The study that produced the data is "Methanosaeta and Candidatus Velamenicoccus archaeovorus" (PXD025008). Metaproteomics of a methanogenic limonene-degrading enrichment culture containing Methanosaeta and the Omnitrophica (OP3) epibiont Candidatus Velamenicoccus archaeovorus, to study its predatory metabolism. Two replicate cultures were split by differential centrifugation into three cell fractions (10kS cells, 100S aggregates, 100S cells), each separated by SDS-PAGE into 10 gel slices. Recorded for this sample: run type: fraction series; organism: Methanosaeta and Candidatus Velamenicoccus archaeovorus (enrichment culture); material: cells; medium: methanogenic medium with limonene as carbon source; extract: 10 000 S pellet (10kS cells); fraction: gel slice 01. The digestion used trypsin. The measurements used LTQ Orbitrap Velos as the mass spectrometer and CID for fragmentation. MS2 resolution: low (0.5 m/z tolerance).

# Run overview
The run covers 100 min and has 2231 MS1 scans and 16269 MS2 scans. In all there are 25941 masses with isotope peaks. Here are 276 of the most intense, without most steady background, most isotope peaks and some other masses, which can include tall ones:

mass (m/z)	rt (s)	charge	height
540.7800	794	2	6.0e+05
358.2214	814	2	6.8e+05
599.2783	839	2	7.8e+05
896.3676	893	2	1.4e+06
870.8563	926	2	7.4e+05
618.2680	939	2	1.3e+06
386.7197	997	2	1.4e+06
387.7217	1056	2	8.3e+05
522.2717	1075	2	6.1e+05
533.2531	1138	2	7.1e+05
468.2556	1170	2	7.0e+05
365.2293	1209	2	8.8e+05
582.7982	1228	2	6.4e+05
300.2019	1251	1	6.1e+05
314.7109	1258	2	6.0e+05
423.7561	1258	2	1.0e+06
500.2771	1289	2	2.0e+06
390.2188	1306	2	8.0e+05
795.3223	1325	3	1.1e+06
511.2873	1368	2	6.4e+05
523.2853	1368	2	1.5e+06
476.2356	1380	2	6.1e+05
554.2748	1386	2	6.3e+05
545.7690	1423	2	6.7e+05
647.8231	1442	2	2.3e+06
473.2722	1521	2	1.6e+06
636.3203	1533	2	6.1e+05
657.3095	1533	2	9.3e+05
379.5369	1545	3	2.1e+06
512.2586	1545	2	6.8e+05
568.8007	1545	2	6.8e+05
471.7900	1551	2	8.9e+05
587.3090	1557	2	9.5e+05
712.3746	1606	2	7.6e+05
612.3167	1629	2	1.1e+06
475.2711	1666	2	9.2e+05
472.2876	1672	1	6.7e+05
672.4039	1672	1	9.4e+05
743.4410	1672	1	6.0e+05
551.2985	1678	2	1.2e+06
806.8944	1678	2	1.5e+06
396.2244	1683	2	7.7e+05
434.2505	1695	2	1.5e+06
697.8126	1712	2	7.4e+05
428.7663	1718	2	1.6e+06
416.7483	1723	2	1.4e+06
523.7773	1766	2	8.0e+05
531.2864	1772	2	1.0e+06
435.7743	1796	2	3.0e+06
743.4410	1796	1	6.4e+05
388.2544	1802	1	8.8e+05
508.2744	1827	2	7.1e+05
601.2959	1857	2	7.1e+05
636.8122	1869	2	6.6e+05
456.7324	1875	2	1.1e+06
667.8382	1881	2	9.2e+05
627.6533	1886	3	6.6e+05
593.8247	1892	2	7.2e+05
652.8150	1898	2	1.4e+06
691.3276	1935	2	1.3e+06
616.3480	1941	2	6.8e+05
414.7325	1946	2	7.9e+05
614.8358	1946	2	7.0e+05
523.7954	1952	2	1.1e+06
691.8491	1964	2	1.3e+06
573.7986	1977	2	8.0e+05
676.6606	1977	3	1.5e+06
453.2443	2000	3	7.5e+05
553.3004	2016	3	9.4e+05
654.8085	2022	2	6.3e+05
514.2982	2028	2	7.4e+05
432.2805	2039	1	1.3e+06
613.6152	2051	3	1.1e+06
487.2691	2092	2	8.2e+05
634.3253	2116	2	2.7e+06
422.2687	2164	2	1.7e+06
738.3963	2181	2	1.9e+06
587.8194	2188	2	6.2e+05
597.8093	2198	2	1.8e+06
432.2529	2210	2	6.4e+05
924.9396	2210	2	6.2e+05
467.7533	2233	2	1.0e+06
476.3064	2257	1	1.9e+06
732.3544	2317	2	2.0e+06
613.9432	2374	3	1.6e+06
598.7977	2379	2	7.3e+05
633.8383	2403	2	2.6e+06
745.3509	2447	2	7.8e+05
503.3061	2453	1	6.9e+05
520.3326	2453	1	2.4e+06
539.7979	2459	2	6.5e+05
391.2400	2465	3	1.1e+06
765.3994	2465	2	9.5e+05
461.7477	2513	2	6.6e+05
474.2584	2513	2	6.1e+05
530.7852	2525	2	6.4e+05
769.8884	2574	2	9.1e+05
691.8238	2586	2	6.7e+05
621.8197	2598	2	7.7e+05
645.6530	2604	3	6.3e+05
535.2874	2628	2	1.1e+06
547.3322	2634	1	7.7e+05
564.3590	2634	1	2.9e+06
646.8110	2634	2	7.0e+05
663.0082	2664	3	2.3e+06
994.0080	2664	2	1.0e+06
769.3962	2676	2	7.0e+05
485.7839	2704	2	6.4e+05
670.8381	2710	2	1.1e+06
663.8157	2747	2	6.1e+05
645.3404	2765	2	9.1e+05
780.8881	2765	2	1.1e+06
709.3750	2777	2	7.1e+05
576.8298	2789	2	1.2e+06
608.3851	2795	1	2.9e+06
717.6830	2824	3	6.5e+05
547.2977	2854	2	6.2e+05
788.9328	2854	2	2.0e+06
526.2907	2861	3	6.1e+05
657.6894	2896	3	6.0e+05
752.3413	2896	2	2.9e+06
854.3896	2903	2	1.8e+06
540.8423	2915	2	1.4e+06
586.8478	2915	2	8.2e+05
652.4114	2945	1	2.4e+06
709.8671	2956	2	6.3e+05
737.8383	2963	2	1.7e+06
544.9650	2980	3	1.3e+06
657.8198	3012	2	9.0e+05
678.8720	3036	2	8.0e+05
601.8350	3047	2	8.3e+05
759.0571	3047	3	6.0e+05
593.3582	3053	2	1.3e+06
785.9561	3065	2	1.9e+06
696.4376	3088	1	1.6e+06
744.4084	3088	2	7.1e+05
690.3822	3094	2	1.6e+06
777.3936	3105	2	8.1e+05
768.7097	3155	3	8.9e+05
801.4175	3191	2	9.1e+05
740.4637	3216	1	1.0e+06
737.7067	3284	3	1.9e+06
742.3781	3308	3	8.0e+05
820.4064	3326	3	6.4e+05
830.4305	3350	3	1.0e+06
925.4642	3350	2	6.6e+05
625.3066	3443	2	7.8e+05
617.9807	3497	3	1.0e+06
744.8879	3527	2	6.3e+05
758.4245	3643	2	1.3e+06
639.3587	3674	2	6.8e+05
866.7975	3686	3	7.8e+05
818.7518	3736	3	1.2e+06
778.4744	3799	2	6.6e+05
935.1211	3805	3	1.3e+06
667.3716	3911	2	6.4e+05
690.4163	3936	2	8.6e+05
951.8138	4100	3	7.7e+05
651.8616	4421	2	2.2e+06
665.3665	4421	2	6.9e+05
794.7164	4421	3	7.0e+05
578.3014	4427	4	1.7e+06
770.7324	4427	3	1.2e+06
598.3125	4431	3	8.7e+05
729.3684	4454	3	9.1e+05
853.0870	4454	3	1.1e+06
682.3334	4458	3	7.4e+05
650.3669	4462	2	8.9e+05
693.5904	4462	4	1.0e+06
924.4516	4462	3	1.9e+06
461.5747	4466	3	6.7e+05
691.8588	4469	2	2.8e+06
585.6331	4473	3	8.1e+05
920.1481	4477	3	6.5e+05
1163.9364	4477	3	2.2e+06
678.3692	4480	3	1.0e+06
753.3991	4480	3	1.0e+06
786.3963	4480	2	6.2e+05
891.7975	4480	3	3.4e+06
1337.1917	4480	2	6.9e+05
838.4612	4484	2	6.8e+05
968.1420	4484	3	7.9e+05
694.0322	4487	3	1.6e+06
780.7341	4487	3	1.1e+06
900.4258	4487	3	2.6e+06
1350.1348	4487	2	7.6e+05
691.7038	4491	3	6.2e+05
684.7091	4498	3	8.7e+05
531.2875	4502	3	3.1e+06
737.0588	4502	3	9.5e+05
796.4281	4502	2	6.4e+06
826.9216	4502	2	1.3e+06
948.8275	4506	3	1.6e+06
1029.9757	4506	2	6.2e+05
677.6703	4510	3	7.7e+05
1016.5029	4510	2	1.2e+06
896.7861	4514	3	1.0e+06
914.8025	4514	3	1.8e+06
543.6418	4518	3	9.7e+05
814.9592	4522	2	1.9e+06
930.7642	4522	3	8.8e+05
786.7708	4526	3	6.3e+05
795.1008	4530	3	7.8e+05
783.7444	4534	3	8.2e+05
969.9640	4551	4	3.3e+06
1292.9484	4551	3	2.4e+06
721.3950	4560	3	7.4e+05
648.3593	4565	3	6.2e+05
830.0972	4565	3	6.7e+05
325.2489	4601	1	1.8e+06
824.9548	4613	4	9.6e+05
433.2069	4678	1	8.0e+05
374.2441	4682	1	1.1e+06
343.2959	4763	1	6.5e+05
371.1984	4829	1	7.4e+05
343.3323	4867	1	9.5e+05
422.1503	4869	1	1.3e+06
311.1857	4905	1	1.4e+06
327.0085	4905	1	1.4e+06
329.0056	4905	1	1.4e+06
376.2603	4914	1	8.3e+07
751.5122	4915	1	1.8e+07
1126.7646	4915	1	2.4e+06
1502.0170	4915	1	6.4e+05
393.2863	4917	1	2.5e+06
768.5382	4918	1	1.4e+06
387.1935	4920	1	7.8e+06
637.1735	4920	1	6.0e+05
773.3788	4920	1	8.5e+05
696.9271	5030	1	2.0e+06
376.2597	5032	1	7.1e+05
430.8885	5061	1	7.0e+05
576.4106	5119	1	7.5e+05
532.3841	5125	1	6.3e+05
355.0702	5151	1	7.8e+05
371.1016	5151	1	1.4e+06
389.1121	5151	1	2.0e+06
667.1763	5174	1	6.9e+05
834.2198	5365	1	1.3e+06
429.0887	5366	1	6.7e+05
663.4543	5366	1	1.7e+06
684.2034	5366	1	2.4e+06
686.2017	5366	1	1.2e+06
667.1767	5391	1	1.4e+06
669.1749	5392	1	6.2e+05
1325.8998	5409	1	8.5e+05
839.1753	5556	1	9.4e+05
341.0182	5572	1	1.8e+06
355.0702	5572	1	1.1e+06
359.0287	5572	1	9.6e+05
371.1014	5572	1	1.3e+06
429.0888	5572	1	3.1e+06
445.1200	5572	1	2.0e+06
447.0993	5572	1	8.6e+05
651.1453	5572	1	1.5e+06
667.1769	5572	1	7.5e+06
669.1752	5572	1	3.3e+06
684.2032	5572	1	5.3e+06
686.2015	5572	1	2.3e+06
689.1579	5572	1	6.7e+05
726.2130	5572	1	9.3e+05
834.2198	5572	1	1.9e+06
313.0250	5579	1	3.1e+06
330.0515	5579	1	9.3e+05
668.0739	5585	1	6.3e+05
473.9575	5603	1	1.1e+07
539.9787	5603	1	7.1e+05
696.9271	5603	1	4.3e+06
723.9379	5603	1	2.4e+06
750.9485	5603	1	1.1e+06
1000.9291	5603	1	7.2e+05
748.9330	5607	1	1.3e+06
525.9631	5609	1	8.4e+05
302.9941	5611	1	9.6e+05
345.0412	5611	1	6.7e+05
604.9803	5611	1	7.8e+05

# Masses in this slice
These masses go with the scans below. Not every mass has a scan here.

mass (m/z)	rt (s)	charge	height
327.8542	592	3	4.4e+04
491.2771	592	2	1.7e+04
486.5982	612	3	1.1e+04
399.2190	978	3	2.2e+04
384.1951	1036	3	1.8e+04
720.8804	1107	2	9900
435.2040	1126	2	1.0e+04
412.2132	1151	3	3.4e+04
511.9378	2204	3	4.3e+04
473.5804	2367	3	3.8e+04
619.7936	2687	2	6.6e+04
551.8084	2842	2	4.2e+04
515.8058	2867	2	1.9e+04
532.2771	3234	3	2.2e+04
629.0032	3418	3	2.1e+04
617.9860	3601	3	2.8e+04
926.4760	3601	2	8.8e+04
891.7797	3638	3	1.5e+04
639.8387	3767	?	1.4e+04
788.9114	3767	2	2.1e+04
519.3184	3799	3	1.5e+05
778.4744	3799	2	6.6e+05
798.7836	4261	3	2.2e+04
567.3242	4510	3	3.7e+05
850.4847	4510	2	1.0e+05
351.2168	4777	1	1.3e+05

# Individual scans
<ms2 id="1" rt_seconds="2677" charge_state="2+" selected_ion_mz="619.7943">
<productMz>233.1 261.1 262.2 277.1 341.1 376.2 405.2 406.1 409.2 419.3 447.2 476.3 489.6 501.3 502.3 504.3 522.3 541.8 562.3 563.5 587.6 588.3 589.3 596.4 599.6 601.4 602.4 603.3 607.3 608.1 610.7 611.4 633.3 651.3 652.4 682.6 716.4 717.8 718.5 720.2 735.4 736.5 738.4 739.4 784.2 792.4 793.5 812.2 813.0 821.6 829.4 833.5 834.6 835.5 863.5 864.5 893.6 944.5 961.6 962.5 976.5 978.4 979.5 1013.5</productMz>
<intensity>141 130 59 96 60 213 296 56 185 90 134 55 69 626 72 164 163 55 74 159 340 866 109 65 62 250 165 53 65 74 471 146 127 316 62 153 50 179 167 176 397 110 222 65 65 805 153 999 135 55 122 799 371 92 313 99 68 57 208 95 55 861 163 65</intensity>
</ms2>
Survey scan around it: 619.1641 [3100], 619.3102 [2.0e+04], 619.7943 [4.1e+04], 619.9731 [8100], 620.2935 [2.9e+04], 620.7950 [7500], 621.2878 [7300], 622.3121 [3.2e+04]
Sequence: IFDAGFSPGGDR - secure, 99%
Ions assigned: 501.3: y5, 588.3: y6, 735.4: y7, 792.4: y8, 863.5: y9, 978.4: y10, 563.5: y11++, 261.1: b2, 376.2: b3, 447.2: b4, 504.3: b5, 651.3: b6, 738.4: b7, 633.3: b6-H2O, 233.1: a2, 419.3: a4, 476.3: a5, 610.7: parent-H2O++, 502.3: y5 isotope, 589.3: y6 isotope, 652.4: b6 isotope, 736.5: y7 isotope, 739.4: b7 isotope, 793.5: y8 isotope, 864.5: y9 isotope, 979.5: y10 isotope

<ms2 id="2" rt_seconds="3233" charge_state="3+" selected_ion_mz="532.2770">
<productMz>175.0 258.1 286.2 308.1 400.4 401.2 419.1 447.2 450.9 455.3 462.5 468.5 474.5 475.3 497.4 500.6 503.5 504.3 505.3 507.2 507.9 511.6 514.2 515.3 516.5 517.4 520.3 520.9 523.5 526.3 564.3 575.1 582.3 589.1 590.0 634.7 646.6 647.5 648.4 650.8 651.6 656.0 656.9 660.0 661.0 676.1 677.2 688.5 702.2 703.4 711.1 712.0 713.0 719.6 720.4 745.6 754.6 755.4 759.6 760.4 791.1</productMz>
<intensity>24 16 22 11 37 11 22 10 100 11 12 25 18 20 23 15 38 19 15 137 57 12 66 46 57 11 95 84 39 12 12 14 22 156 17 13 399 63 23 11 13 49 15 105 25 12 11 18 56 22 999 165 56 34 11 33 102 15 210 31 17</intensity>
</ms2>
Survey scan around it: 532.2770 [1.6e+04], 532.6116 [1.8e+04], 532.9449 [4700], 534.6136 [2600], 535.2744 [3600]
Sequence: SSEDYLTALGNLRR - secure, 99%
Ions assigned: 400.4: y7++, 450.9: y8++, 507.2: y9++, 589.1: y10++, 646.6: y11++, 754.6: y13++, 419.1: b4, 582.3: b5, 286.2: b3-H2O, 711.1: y12++ or b13++

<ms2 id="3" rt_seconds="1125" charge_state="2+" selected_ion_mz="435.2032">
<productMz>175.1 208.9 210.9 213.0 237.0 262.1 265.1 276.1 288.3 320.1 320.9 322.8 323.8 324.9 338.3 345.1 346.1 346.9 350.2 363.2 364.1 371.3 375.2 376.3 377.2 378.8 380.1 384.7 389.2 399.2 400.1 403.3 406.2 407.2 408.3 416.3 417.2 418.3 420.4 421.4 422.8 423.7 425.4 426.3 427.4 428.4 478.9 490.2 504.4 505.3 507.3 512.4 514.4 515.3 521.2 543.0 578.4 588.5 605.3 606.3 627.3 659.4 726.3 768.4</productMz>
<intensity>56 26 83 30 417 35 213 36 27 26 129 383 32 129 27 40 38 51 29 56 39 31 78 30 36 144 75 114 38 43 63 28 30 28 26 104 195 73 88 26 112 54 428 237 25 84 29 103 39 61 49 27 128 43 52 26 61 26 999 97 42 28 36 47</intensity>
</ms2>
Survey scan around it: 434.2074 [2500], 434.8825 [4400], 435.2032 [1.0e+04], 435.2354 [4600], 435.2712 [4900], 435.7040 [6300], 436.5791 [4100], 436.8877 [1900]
Sequence: TYDDISR - secure, 99%
Ions assigned: 175.1: y1, 262.1: y2, 375.2: y3, 490.2: y4, 605.3: y5, 768.4: y6, 384.7: y6++, 265.1: b2, 380.1: b3, 237.0: a2, 606.3: y5 isotope

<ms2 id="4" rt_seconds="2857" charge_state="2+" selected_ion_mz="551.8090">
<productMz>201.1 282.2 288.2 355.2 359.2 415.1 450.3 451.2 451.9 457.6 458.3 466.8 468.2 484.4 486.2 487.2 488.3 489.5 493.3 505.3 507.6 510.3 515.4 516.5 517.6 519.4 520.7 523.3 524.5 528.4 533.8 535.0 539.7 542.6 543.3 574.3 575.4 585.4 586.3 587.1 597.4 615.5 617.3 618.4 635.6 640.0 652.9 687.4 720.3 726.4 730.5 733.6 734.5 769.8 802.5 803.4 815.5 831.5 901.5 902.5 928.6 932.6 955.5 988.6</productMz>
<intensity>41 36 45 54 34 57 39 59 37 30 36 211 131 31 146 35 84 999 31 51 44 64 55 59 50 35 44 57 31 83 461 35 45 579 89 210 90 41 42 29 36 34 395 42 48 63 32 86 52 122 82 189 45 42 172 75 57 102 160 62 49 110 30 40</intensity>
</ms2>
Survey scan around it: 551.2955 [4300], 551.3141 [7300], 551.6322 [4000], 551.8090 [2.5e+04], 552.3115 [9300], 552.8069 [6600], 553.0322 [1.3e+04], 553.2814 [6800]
Sequence: GITTIEEALR - secure, 99%
Ions assigned: 288.2: y2, 359.2: y3, 488.3: y4, 617.3: y5, 730.5: y6, 831.5: y7, 932.6: y8, 466.8: y8++, 523.3: y9++, 486.2: b5, 815.5: b8, 928.6: b9, 355.2: b4-H2O, 468.2: b5-H2O, 597.4: b6-H2O, 726.4: b7-H2O, 542.6: parent-H2O++, 487.2: b5 isotope, 618.4: y5 isotope

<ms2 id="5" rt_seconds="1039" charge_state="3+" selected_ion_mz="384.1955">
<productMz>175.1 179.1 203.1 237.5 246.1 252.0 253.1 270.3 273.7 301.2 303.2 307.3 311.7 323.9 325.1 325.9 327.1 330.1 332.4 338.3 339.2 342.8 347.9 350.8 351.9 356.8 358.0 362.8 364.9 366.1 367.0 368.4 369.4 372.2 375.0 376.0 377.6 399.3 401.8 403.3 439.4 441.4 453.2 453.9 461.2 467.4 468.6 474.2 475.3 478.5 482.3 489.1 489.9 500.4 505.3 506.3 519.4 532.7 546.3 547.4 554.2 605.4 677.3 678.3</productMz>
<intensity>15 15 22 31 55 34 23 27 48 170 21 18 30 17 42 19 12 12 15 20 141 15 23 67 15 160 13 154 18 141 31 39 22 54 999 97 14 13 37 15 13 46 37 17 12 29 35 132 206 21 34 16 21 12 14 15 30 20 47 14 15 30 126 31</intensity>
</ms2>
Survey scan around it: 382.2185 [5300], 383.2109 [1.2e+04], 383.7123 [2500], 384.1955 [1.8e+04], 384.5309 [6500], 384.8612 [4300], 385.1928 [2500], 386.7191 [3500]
Sequence: LREM[Oxidation]MVEAR - secure, 99%
Ions assigned: 246.1: y2, 375.0: y3, 474.2: y4, 605.4: y5, 303.2: y5++, 519.4: y8++, 270.3: b2, 546.3: b4, 273.7: b4++, 677.3: b5, 339.2: b5++, 453.2: b7++, 376.0: y3 isotope, 547.4: b4 isotope, 678.3: b5 isotope

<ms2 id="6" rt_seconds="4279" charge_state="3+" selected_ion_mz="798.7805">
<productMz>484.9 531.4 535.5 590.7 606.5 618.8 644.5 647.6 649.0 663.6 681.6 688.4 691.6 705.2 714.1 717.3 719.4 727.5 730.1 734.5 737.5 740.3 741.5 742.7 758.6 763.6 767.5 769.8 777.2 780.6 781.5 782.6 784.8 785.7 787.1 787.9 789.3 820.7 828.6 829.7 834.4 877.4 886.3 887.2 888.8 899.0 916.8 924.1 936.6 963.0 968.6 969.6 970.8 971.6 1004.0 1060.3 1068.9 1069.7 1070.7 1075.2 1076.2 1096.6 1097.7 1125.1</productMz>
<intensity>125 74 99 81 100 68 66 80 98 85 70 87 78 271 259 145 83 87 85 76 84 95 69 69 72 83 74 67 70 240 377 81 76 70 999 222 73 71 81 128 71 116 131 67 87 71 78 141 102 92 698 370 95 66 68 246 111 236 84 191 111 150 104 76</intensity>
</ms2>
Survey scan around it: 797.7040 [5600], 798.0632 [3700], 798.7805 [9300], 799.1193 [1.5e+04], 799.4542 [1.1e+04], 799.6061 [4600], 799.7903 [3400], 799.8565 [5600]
Sequence: EKPIGVIAQFGGQTPLNIAAELK - secure, 99%
Ions assigned: 531.4: y5, 644.5: y6, 758.6: y7, 968.6: y9, 484.9: y9++, 1069.7: y10, 535.5: y10++, 730.1: y14++, 829.7: y16++, 886.3: y17++, 737.5: b7, 936.6: b9, 663.6: b13++, 714.1: b14++, 719.4: b7-H2O, 969.6: y9 isotope, 1070.7: y10 isotope

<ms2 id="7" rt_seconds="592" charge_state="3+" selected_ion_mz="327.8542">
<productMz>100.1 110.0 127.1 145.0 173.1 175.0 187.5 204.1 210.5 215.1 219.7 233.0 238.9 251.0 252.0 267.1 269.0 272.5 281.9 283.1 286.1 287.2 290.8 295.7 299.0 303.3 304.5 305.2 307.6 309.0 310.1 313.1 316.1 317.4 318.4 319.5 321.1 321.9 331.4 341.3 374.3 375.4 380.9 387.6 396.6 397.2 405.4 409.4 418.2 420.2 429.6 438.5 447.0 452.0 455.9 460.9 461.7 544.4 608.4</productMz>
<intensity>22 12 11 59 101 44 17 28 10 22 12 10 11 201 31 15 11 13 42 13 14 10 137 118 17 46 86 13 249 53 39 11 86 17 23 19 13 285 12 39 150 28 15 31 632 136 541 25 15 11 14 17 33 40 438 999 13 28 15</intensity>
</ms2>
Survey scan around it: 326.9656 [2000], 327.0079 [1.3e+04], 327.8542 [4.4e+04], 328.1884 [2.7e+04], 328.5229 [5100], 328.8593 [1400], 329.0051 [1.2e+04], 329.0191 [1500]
Sequence: ATQHGIAVGK - secure, 99%
Ions assigned: 204.1: y2, 303.3: y3, 374.3: y4, 544.4: y6, 341.3: y7++, 405.4: y8++, 455.9: y9++, 173.1: b2, 295.7: b6-H2O++, 145.0: a2, 304.5: b6++ or y9+++, 321.9: parent-H2O+++, 375.4: y4 isotope

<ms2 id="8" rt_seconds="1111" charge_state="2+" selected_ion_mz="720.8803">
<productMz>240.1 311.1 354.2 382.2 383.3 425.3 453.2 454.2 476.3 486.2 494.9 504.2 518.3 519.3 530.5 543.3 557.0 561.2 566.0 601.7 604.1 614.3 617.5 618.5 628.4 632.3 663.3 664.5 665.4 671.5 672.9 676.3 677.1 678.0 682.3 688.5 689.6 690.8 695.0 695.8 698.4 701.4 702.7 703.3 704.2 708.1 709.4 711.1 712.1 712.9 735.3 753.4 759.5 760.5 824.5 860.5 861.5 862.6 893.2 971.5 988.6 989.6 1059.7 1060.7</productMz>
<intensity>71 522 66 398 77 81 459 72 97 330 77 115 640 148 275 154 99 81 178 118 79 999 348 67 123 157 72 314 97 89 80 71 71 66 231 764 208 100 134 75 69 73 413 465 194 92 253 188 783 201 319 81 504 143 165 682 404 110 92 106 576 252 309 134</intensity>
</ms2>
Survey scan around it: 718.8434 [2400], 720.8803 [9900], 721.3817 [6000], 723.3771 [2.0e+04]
Sequence: [Gln->pyro-Glu]-QQAAAQTAAVSQKR - secure, 99%
Ions assigned: 518.3: y4, 617.5: y5, 688.5: y6, 759.5: y7, 860.5: y8, 988.6: y9, 494.9: y9++, 1059.7: y10, 530.5: y10++, 566.0: y11++, 240.1: b2, 311.1: b3, 382.2: b4, 453.2: b5, 682.3: b7, 753.4: b8, 824.5: b9, 671.5: y6-NH3, 557.0: y11-H2O++, 354.2: a4, 425.3: a5, 712.1: parent-H2O++, 383.3: b4 isotope, 454.2: b5 isotope, 519.3: y4 isotope, 618.5: y5 isotope, 689.6: y6 isotope, 760.5: y7 isotope, 861.5: y8 isotope, 989.6: y9 isotope, 1060.7: y10 isotope

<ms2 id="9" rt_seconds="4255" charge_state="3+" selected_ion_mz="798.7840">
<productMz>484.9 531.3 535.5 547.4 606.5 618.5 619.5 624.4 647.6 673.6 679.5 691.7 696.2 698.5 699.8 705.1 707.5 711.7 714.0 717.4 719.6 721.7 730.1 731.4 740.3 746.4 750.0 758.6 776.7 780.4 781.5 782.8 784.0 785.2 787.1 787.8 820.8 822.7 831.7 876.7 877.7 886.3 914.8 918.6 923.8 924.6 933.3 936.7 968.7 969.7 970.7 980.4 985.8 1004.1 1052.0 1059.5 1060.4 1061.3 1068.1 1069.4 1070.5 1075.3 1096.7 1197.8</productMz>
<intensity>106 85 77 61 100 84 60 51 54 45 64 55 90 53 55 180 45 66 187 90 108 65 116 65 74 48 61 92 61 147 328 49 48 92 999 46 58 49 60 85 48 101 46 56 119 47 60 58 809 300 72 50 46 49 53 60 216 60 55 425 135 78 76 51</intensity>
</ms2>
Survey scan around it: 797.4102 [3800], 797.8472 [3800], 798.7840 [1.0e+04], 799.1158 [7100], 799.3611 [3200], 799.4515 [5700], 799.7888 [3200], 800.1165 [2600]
The same precursor as scan 6 and at about the same time. The peaks in common include scan 6's b14++, y5, y7, y9, y9++, y14++ and y17++.
Sequence: EKPIGVIAQFGGQTPLNIAAELK - probable, 90%
Ions assigned: 531.3: y5, 758.6: y7, 968.7: y9, 484.9: y9++, 730.1: y14++, 886.3: y17++, 624.4: b6, 714.0: b14++, 1068.1: b21++, 785.2: y15-H2O++, 606.5: b6-H2O, 719.6: b7-H2O, 918.6: b9-H2O, 705.1: b14-H2O++, 923.8: b18-H2O++, 1069.4: y10 or y21++, 969.7: y9 isotope

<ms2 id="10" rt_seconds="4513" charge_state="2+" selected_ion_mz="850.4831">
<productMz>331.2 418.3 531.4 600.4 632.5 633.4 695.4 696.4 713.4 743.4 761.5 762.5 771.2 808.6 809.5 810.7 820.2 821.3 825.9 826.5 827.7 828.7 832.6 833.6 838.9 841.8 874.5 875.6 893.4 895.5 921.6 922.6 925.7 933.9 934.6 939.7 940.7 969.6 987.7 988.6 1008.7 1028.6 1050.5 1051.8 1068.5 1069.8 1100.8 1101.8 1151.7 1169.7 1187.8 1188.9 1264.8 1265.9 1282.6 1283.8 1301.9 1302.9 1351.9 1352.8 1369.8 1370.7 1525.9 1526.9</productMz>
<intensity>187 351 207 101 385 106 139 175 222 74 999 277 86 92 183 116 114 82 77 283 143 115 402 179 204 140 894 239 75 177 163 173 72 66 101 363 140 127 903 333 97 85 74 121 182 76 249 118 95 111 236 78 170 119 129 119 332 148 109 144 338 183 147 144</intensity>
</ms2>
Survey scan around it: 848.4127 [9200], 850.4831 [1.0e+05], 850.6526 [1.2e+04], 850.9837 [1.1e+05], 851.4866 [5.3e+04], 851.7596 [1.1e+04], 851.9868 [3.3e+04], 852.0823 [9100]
Sequence: VADINSLLIETISGVR - secure, 99%
Ions assigned: 331.2: y3, 418.3: y4, 531.4: y5, 632.5: y6, 761.5: y7, 874.5: y8, 987.7: y9, 1100.8: y10, 1187.8: y11, 1301.9: y12, 600.4: b6, 713.4: b7, 826.5: b8, 939.7: b9, 1068.5: b10, 1169.7: b11, 1369.8: b13, 1525.9: b15, 743.4: y7-H2O, 695.4: b7-H2O, 696.4: b7-NH3, 808.6: b8-H2O, 809.5: b8-NH3, 921.6: b9-H2O, 922.6: b9-NH3, 1151.7: b11-H2O, 1264.8: b12-H2O, 1351.9: b13-H2O, 1352.8: b13-NH3, 841.8: parent-H2O++, 633.4: y6 isotope, 762.5: y7 isotope, 810.7: b8-NH3 isotope, 875.6: y8 isotope, 940.7: b9 isotope, 988.6: y9 isotope, 1101.8: y10 isotope, 1188.9: y11 isotope, 1265.9: b12-H2O isotope, 1302.9: y12 isotope, 1370.7: b13 isotope, 1526.9: b15 isotope

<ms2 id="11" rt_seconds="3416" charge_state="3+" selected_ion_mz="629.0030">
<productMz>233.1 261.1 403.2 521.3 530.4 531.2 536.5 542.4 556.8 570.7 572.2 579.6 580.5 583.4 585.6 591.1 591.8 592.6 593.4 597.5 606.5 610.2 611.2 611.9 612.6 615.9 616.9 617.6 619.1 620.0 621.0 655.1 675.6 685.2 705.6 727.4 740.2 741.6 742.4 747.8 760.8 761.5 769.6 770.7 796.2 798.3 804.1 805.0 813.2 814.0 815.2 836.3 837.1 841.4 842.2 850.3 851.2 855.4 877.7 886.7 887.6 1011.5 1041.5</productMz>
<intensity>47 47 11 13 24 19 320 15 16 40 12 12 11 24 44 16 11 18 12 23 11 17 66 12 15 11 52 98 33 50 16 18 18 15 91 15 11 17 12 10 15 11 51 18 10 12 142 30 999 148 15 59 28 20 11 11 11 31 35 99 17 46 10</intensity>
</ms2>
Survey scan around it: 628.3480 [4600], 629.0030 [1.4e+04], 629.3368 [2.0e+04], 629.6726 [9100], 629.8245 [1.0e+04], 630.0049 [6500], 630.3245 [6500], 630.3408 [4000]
Sequence: LFSQTDSLFLKEEISK - probable, 90%
Ions assigned: 597.5: y10++, 769.6: y13++, 813.2: y14++, 886.7: y15++, 261.1: b2, 804.1: y14-H2O++, 536.5: y14-H2O+++, 877.7: y15-H2O++, 233.1: a2, 705.6: y12++ or b12++

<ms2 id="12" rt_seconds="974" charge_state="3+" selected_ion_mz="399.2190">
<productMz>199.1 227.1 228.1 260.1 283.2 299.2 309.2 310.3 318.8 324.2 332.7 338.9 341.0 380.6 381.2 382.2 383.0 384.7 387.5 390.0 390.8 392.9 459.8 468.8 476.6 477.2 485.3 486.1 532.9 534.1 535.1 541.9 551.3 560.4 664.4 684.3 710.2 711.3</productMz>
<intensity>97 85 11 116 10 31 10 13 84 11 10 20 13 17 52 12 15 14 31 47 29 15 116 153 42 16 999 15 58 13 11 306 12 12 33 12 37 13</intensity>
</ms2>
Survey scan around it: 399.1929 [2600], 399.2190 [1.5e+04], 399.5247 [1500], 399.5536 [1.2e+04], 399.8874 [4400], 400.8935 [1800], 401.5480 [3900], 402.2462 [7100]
Sequence: ILSNHAGQDLK - secure, 99%
Ions assigned: 260.1: y2, 485.3: y9++, 541.9: y10++, 227.1: b2, 318.8: b6++, 468.8: b9++, 532.9: y10-H2O++, 459.8: b9-H2O++, 199.1: a2

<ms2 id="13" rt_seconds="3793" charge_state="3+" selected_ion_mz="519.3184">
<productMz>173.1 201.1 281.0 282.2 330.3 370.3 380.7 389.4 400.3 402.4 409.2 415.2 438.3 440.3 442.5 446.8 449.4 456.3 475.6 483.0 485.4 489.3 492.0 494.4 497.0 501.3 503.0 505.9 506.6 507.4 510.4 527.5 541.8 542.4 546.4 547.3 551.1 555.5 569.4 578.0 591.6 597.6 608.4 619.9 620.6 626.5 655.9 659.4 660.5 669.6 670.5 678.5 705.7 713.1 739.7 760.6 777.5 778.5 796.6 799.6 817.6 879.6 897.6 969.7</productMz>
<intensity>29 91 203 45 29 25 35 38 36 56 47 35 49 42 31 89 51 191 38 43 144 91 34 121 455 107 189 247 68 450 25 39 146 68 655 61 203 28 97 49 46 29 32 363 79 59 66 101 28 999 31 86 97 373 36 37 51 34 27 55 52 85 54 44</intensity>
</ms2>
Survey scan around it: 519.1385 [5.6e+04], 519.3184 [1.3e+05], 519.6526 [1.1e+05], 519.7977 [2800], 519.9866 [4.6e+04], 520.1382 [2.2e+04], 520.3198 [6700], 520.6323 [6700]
Sequence: ISVGVIGLGTIGSGVVK - secure, 99%
Ions assigned: 402.4: y4, 489.3: y5, 546.4: y6, 659.4: y7, 760.6: y8, 380.7: y8++, 817.6: y9, 409.2: y9++, 494.4: y11++, 551.1: y12++, 678.5: y15++, 201.1: b2, 456.3: b5, 569.4: b6, 626.5: b7, 370.3: b8++, 796.6: b9, 897.6: b10, 449.4: b10++, 505.9: b11++, 655.9: b15++, 705.7: b16++, 485.4: y11-H2O++, 619.9: y14-H2O++, 669.6: y15-H2O++, 713.1: y16-H2O++, 438.3: b5-H2O, 608.4: b7-H2O, 879.6: b10-H2O, 497.0: b11-H2O++, 547.3: y6 isotope, 660.5: y7 isotope

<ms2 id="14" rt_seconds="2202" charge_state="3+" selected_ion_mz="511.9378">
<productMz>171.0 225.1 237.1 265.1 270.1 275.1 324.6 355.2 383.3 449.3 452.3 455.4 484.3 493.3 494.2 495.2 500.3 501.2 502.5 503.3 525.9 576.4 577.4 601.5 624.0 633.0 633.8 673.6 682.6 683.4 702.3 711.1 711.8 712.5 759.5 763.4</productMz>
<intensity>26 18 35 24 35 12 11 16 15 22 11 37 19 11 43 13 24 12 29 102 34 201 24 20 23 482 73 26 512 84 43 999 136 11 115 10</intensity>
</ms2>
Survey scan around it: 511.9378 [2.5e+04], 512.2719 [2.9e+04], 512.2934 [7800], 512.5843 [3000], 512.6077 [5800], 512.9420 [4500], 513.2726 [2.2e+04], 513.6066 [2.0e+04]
Sequence: IGVLTSSLDDEEKK - secure, 99%
Ions assigned: 525.9: y9++, 576.4: y10++, 633.0: y11++, 682.6: y12++, 455.4: y12+++, 711.1: y13++, 171.0: b2, 270.1: b3

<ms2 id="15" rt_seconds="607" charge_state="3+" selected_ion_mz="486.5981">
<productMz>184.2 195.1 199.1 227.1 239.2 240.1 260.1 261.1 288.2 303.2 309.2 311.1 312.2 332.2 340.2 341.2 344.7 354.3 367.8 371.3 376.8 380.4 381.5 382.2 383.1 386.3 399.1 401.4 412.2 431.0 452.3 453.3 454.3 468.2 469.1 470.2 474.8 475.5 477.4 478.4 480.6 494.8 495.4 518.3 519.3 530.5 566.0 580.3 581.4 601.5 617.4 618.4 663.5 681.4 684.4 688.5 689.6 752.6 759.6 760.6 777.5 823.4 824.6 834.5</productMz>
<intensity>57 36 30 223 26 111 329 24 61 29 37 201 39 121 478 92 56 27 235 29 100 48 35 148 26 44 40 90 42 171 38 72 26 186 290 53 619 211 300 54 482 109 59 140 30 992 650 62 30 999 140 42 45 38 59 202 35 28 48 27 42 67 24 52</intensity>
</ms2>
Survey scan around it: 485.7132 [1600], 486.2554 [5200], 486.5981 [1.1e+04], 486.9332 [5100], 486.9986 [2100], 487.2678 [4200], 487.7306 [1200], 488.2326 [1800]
Relative to scan 8, the neutral mass is about 17.03 Da heavier. The peaks in common include scan 8's y4, y5, y6, y7, y9++, y10++ and y11++. Moved by the same mass: that scan's b4 to 399.1.
Sequence: QQAAAQTAAVSQKR - secure, 99%
Ions assigned: 303.2: y2, 518.3: y4, 617.4: y5, 688.5: y6, 759.6: y7, 380.4: y7++, 431.0: y8++, 494.8: y9++, 530.5: y10++, 566.0: y11++, 601.5: y12++, 401.4: y12+++, 399.1: b4, 240.1: b2-NH3, 311.1: b3-NH3, 382.2: b4-NH3, 452.3: b5-H2O, 580.3: b6-H2O, 376.8: b8-H2O++, 480.6: parent-H2O+++, 383.1: b4-NH3 isotope, 519.3: y4 isotope, 618.4: y5 isotope, 689.6: y6 isotope, 760.6: y7 isotope

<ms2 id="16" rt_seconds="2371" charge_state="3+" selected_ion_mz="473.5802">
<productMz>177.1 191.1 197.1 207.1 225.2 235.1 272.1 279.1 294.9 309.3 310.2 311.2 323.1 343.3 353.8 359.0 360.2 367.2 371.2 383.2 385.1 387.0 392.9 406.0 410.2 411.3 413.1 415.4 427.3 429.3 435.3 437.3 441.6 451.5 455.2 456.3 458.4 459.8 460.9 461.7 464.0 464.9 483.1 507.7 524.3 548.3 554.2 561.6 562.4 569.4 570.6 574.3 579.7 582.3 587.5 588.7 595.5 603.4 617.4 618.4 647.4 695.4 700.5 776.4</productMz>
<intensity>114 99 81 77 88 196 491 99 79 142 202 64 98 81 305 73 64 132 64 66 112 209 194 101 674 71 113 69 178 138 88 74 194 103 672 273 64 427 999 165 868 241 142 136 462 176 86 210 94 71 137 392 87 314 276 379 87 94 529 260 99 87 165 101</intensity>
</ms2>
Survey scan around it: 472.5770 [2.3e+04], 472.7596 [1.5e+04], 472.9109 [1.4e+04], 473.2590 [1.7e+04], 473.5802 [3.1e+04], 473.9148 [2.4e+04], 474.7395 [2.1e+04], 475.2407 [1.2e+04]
Sequence: EIEEVLYRDPR - secure, 99%
Ions assigned: 272.1: y2, 353.8: y5++, 410.2: y6++, 459.8: y7++, 524.3: y8++, 588.7: y9++, 574.3: b9++, 225.2: b2-H2O, 483.1: b4-H2O

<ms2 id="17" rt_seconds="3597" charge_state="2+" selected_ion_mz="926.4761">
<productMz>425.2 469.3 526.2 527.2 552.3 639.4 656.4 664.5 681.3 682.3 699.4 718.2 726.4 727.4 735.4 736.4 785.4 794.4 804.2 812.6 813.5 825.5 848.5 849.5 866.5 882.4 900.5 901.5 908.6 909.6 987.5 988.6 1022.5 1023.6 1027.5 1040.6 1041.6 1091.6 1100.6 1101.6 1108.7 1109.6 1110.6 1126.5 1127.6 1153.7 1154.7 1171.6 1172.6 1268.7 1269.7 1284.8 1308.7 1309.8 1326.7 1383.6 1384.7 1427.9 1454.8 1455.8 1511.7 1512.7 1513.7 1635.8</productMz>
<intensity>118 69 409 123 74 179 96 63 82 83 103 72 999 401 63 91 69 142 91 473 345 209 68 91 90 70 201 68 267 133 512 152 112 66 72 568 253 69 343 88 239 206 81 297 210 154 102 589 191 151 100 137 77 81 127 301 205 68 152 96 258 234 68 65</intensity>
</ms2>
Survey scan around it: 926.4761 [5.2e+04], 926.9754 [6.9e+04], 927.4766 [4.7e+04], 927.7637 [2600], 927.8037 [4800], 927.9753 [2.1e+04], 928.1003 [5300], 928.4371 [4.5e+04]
Sequence: GGILGADDINTVSLTYSR - secure, 99%
Ions assigned: 425.2: y3, 526.2: y4, 639.4: y5, 726.4: y6, 825.5: y7, 1040.6: y9, 1153.7: y10, 1268.7: y11, 1383.6: y12, 1454.8: y13, 1511.7: y14, 469.3: b6, 699.4: b8, 812.6: b9, 1027.5: b11, 1126.5: b12, 1326.7: b14, 1427.9: b15, 1022.5: y9-H2O, 681.3: b8-H2O, 794.4: b9-H2O, 1108.7: b12-H2O, 1308.7: b14-H2O, 1309.8: b14-NH3, 527.2: y4 isotope, 727.4: y6 isotope, 1041.6: y9 isotope, 1127.6: b12 isotope, 1154.7: y10 isotope, 1269.7: y11 isotope, 1384.7: y12 isotope, 1455.8: y13 isotope, 1512.7: y14 isotope

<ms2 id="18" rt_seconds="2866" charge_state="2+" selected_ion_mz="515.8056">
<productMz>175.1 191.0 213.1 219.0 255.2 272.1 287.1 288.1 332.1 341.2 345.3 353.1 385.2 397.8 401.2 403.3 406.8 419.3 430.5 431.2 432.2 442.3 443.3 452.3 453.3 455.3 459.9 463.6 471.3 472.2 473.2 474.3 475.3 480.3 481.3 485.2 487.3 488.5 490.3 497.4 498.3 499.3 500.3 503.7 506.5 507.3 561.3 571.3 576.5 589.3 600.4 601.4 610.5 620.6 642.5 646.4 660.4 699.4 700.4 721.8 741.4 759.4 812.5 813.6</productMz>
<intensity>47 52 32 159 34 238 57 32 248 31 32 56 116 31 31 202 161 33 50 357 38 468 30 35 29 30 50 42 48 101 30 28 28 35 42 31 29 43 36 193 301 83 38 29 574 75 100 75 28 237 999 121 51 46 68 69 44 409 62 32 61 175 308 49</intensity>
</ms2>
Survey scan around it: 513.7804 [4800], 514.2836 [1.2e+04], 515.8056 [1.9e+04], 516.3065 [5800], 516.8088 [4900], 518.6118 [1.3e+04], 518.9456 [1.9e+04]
Sequence: FALVSAGLPR - secure, 99%
Ions assigned: 175.1: y1, 272.1: y2, 385.2: y3, 442.3: y4, 600.4: y6, 699.4: y7, 812.5: y8, 406.8: y8++, 219.0: b2, 332.1: b3, 431.2: b4, 589.3: b6, 646.4: b7, 759.4: b8, 255.2: y2-NH3, 571.3: b6-H2O, 741.4: b8-H2O, 191.0: a2, 403.3: a4, 490.3: a5, 561.3: a6, 506.5: parent-H2O++, 432.2: b4 isotope, 443.3: y4 isotope, 601.4: y6 isotope, 700.4: y7 isotope, 813.6: y8 isotope

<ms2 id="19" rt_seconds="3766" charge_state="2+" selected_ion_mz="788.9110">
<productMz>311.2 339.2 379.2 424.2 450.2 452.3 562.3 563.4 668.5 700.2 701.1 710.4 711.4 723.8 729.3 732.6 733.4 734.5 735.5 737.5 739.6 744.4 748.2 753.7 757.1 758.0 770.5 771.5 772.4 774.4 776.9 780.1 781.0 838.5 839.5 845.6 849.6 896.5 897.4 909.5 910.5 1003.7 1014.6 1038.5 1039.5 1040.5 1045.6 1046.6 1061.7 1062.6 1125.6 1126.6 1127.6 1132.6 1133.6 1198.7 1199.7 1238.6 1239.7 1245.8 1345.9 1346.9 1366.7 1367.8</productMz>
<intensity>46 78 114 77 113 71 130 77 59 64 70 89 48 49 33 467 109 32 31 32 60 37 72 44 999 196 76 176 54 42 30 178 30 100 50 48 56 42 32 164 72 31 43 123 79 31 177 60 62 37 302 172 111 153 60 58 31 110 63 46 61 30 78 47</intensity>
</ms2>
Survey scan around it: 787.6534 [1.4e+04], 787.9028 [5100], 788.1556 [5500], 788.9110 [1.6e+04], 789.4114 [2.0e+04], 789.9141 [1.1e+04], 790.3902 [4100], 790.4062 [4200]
Sequence: LPGALSEAQM[Oxidation]LAFGR - secure, 99%
Ions assigned: 379.2: y3, 450.2: y4, 710.4: y6, 838.5: y7, 909.5: y8, 1038.5: y9, 1125.6: y10, 1238.6: y11, 1366.7: y13, 732.6: y14++, 339.2: b4, 452.3: b5, 668.5: b7, 739.6: b8, 1014.6: b10, 1127.6: b11, 1198.7: b12, 1345.9: b13, 849.6: b9-H2O, 311.2: a4, 424.2: a5, 780.1: parent-H2O++, 910.5: y8 isotope, 1039.5: y9 isotope, 1126.6: y10 isotope, 1199.7: b12 isotope, 1239.7: y11 isotope, 1346.9: b13 isotope, 1367.8: y13 isotope

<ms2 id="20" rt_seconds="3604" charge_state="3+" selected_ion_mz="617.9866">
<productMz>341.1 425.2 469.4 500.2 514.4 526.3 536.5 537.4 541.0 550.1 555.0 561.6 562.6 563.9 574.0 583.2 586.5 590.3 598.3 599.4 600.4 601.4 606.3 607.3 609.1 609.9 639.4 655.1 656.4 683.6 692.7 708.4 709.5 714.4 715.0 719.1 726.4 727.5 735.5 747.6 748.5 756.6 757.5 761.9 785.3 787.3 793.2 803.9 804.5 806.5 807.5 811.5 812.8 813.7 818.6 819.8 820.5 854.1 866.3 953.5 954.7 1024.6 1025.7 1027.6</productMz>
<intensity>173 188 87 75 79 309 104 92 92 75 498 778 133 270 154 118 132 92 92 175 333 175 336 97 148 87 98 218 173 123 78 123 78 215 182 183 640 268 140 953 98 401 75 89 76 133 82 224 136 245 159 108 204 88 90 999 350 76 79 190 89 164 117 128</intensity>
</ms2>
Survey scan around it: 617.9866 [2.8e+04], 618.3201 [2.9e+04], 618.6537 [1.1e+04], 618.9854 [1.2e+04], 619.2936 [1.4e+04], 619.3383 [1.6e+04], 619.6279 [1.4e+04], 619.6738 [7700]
The same neutral mass as scan 17, at another charge and at about the same time. The peaks in common include that scan's b6, b11, y3, y4, y5 and y6.
Sequence: GGILGADDINTVSLTYSR - secure, 99%
Ions assigned: 425.2: y3, 526.3: y4, 639.4: y5, 726.4: y6, 692.7: y12++, 756.6: y14++, 469.4: b6, 1027.6: b11, 514.4: b11++, 563.9: b12++, 714.4: b15++, 708.4: y6-H2O, 747.6: y14-H2O++, 555.0: b12-H2O++, 598.3: b13-H2O++, 727.5: y6 isotope

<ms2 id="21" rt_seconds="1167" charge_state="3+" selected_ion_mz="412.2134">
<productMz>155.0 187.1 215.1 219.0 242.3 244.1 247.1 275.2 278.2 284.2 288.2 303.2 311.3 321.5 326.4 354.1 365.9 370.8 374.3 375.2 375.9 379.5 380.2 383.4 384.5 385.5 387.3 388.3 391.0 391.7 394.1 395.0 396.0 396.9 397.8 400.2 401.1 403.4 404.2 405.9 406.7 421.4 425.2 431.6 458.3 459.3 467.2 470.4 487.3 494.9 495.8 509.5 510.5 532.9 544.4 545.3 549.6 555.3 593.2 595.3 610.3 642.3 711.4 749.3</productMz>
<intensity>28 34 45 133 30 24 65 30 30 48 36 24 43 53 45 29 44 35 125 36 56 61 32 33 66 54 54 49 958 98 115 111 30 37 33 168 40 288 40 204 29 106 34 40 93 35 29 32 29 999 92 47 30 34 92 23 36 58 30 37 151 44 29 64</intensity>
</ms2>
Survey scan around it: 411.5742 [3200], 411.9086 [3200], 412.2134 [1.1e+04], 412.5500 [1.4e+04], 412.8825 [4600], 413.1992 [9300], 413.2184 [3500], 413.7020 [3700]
Sequence: M[Oxidation]VFAKPEGPSR - favoured, 75%
Ions assigned: 642.3: y6, 421.4: y8++, 494.9: y9++, 544.4: y10++, 247.1: b2, 394.1: b3, 593.2: b5, 219.0: a2

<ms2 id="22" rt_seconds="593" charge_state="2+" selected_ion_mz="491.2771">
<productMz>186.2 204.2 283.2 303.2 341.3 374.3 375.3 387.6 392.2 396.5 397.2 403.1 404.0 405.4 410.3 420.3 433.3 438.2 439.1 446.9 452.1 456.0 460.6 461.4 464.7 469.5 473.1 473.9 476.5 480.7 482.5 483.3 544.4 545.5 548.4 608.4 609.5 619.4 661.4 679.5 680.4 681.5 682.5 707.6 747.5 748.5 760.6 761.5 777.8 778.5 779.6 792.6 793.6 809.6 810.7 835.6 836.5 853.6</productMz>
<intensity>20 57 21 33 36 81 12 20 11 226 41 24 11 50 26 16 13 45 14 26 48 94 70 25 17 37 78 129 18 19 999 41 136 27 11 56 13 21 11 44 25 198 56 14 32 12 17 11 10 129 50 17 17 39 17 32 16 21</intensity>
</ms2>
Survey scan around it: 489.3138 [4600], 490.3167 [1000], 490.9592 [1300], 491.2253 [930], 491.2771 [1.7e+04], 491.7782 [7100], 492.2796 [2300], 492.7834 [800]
The same neutral mass as scan 7, at another charge and at about the same time. The peaks in common include that scan's y2, y3, y4, y6, y7++, y8++ and y9++.
Sequence: ATQHGIAVGK - secure, 99%
Ions assigned: 204.2: y2, 303.2: y3, 374.3: y4, 544.4: y6, 681.5: y7, 341.3: y7++, 809.6: y8, 405.4: y8++, 456.0: y9++, 438.2: b4, 608.4: b6, 679.5: b7, 778.5: b8, 835.6: b9, 186.2: y2-H2O, 283.2: b3-H2O, 410.3: a4, 482.5: parent-H2O++, 375.3: y4 isotope, 439.1: b4 isotope, 545.5: y6 isotope, 609.5: b6 isotope, 680.4: b7 isotope, 682.5: y7 isotope, 779.6: b8 isotope, 810.7: y8 isotope, 836.5: b9 isotope

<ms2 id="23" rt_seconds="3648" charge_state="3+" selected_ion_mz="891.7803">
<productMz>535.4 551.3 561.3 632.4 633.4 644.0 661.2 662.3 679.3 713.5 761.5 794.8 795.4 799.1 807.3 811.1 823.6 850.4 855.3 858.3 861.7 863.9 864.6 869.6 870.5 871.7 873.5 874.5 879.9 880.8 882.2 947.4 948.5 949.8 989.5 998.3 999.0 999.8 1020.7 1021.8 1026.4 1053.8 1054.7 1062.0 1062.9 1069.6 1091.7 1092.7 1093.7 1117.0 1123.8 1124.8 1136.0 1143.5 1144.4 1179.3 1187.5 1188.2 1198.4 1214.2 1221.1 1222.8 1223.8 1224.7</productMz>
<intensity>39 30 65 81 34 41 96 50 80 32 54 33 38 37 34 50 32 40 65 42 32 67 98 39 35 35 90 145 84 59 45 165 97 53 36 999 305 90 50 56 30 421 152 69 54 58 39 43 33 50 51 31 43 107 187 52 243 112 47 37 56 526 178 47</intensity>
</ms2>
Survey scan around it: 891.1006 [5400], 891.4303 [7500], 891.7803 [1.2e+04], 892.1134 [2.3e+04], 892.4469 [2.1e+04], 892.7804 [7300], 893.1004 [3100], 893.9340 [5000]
Sequence: TQASYQPIPVYHNNIWEAPAFAR - secure, 99%
Ions assigned: 561.3: y5, 632.4: y6, 761.5: y7, 947.4: y8, 713.5: y12++, 998.3: y17++, 1143.5: y19++, 1187.5: y20++, 1222.8: y21++, 551.3: b5, 679.3: b6, 661.2: b6-H2O, 633.4: y6 isotope, 948.5: y8 isotope

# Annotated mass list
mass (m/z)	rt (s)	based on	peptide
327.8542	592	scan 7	ATQHGIAVGK
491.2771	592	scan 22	ATQHGIAVGK
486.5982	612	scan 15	QQAAAQTAAVSQKR
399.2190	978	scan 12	ILSNHAGQDLK
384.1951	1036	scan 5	LREM[Oxidation]MVEAR
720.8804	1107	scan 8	[Gln->pyro-Glu]-QQAAAQTAAVSQKR
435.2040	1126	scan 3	TYDDISR
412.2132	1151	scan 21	M[Oxidation]VFAKPEGPSR (uncertain)
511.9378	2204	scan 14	IGVLTSSLDDEEKK
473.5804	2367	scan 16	EIEEVLYRDPR
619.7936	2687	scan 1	IFDAGFSPGGDR
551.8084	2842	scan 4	GITTIEEALR
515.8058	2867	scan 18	FALVSAGLPR
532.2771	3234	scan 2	SSEDYLTALGNLRR
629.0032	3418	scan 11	LFSQTDSLFLKEEISK
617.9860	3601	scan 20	GGILGADDINTVSLTYSR
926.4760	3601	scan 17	GGILGADDINTVSLTYSR
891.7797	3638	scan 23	TQASYQPIPVYHNNIWEAPAFAR
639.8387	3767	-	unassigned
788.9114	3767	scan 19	LPGALSEAQM[Oxidation]LAFGR
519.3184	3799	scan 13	ISVGVIGLGTIGSGVVK
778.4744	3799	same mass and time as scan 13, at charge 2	ISVGVIGLGTIGSGVVK
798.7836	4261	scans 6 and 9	EKPIGVIAQFGGQTPLNIAAELK
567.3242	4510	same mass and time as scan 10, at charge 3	VADINSLLIETISGVR
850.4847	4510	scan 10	VADINSLLIETISGVR
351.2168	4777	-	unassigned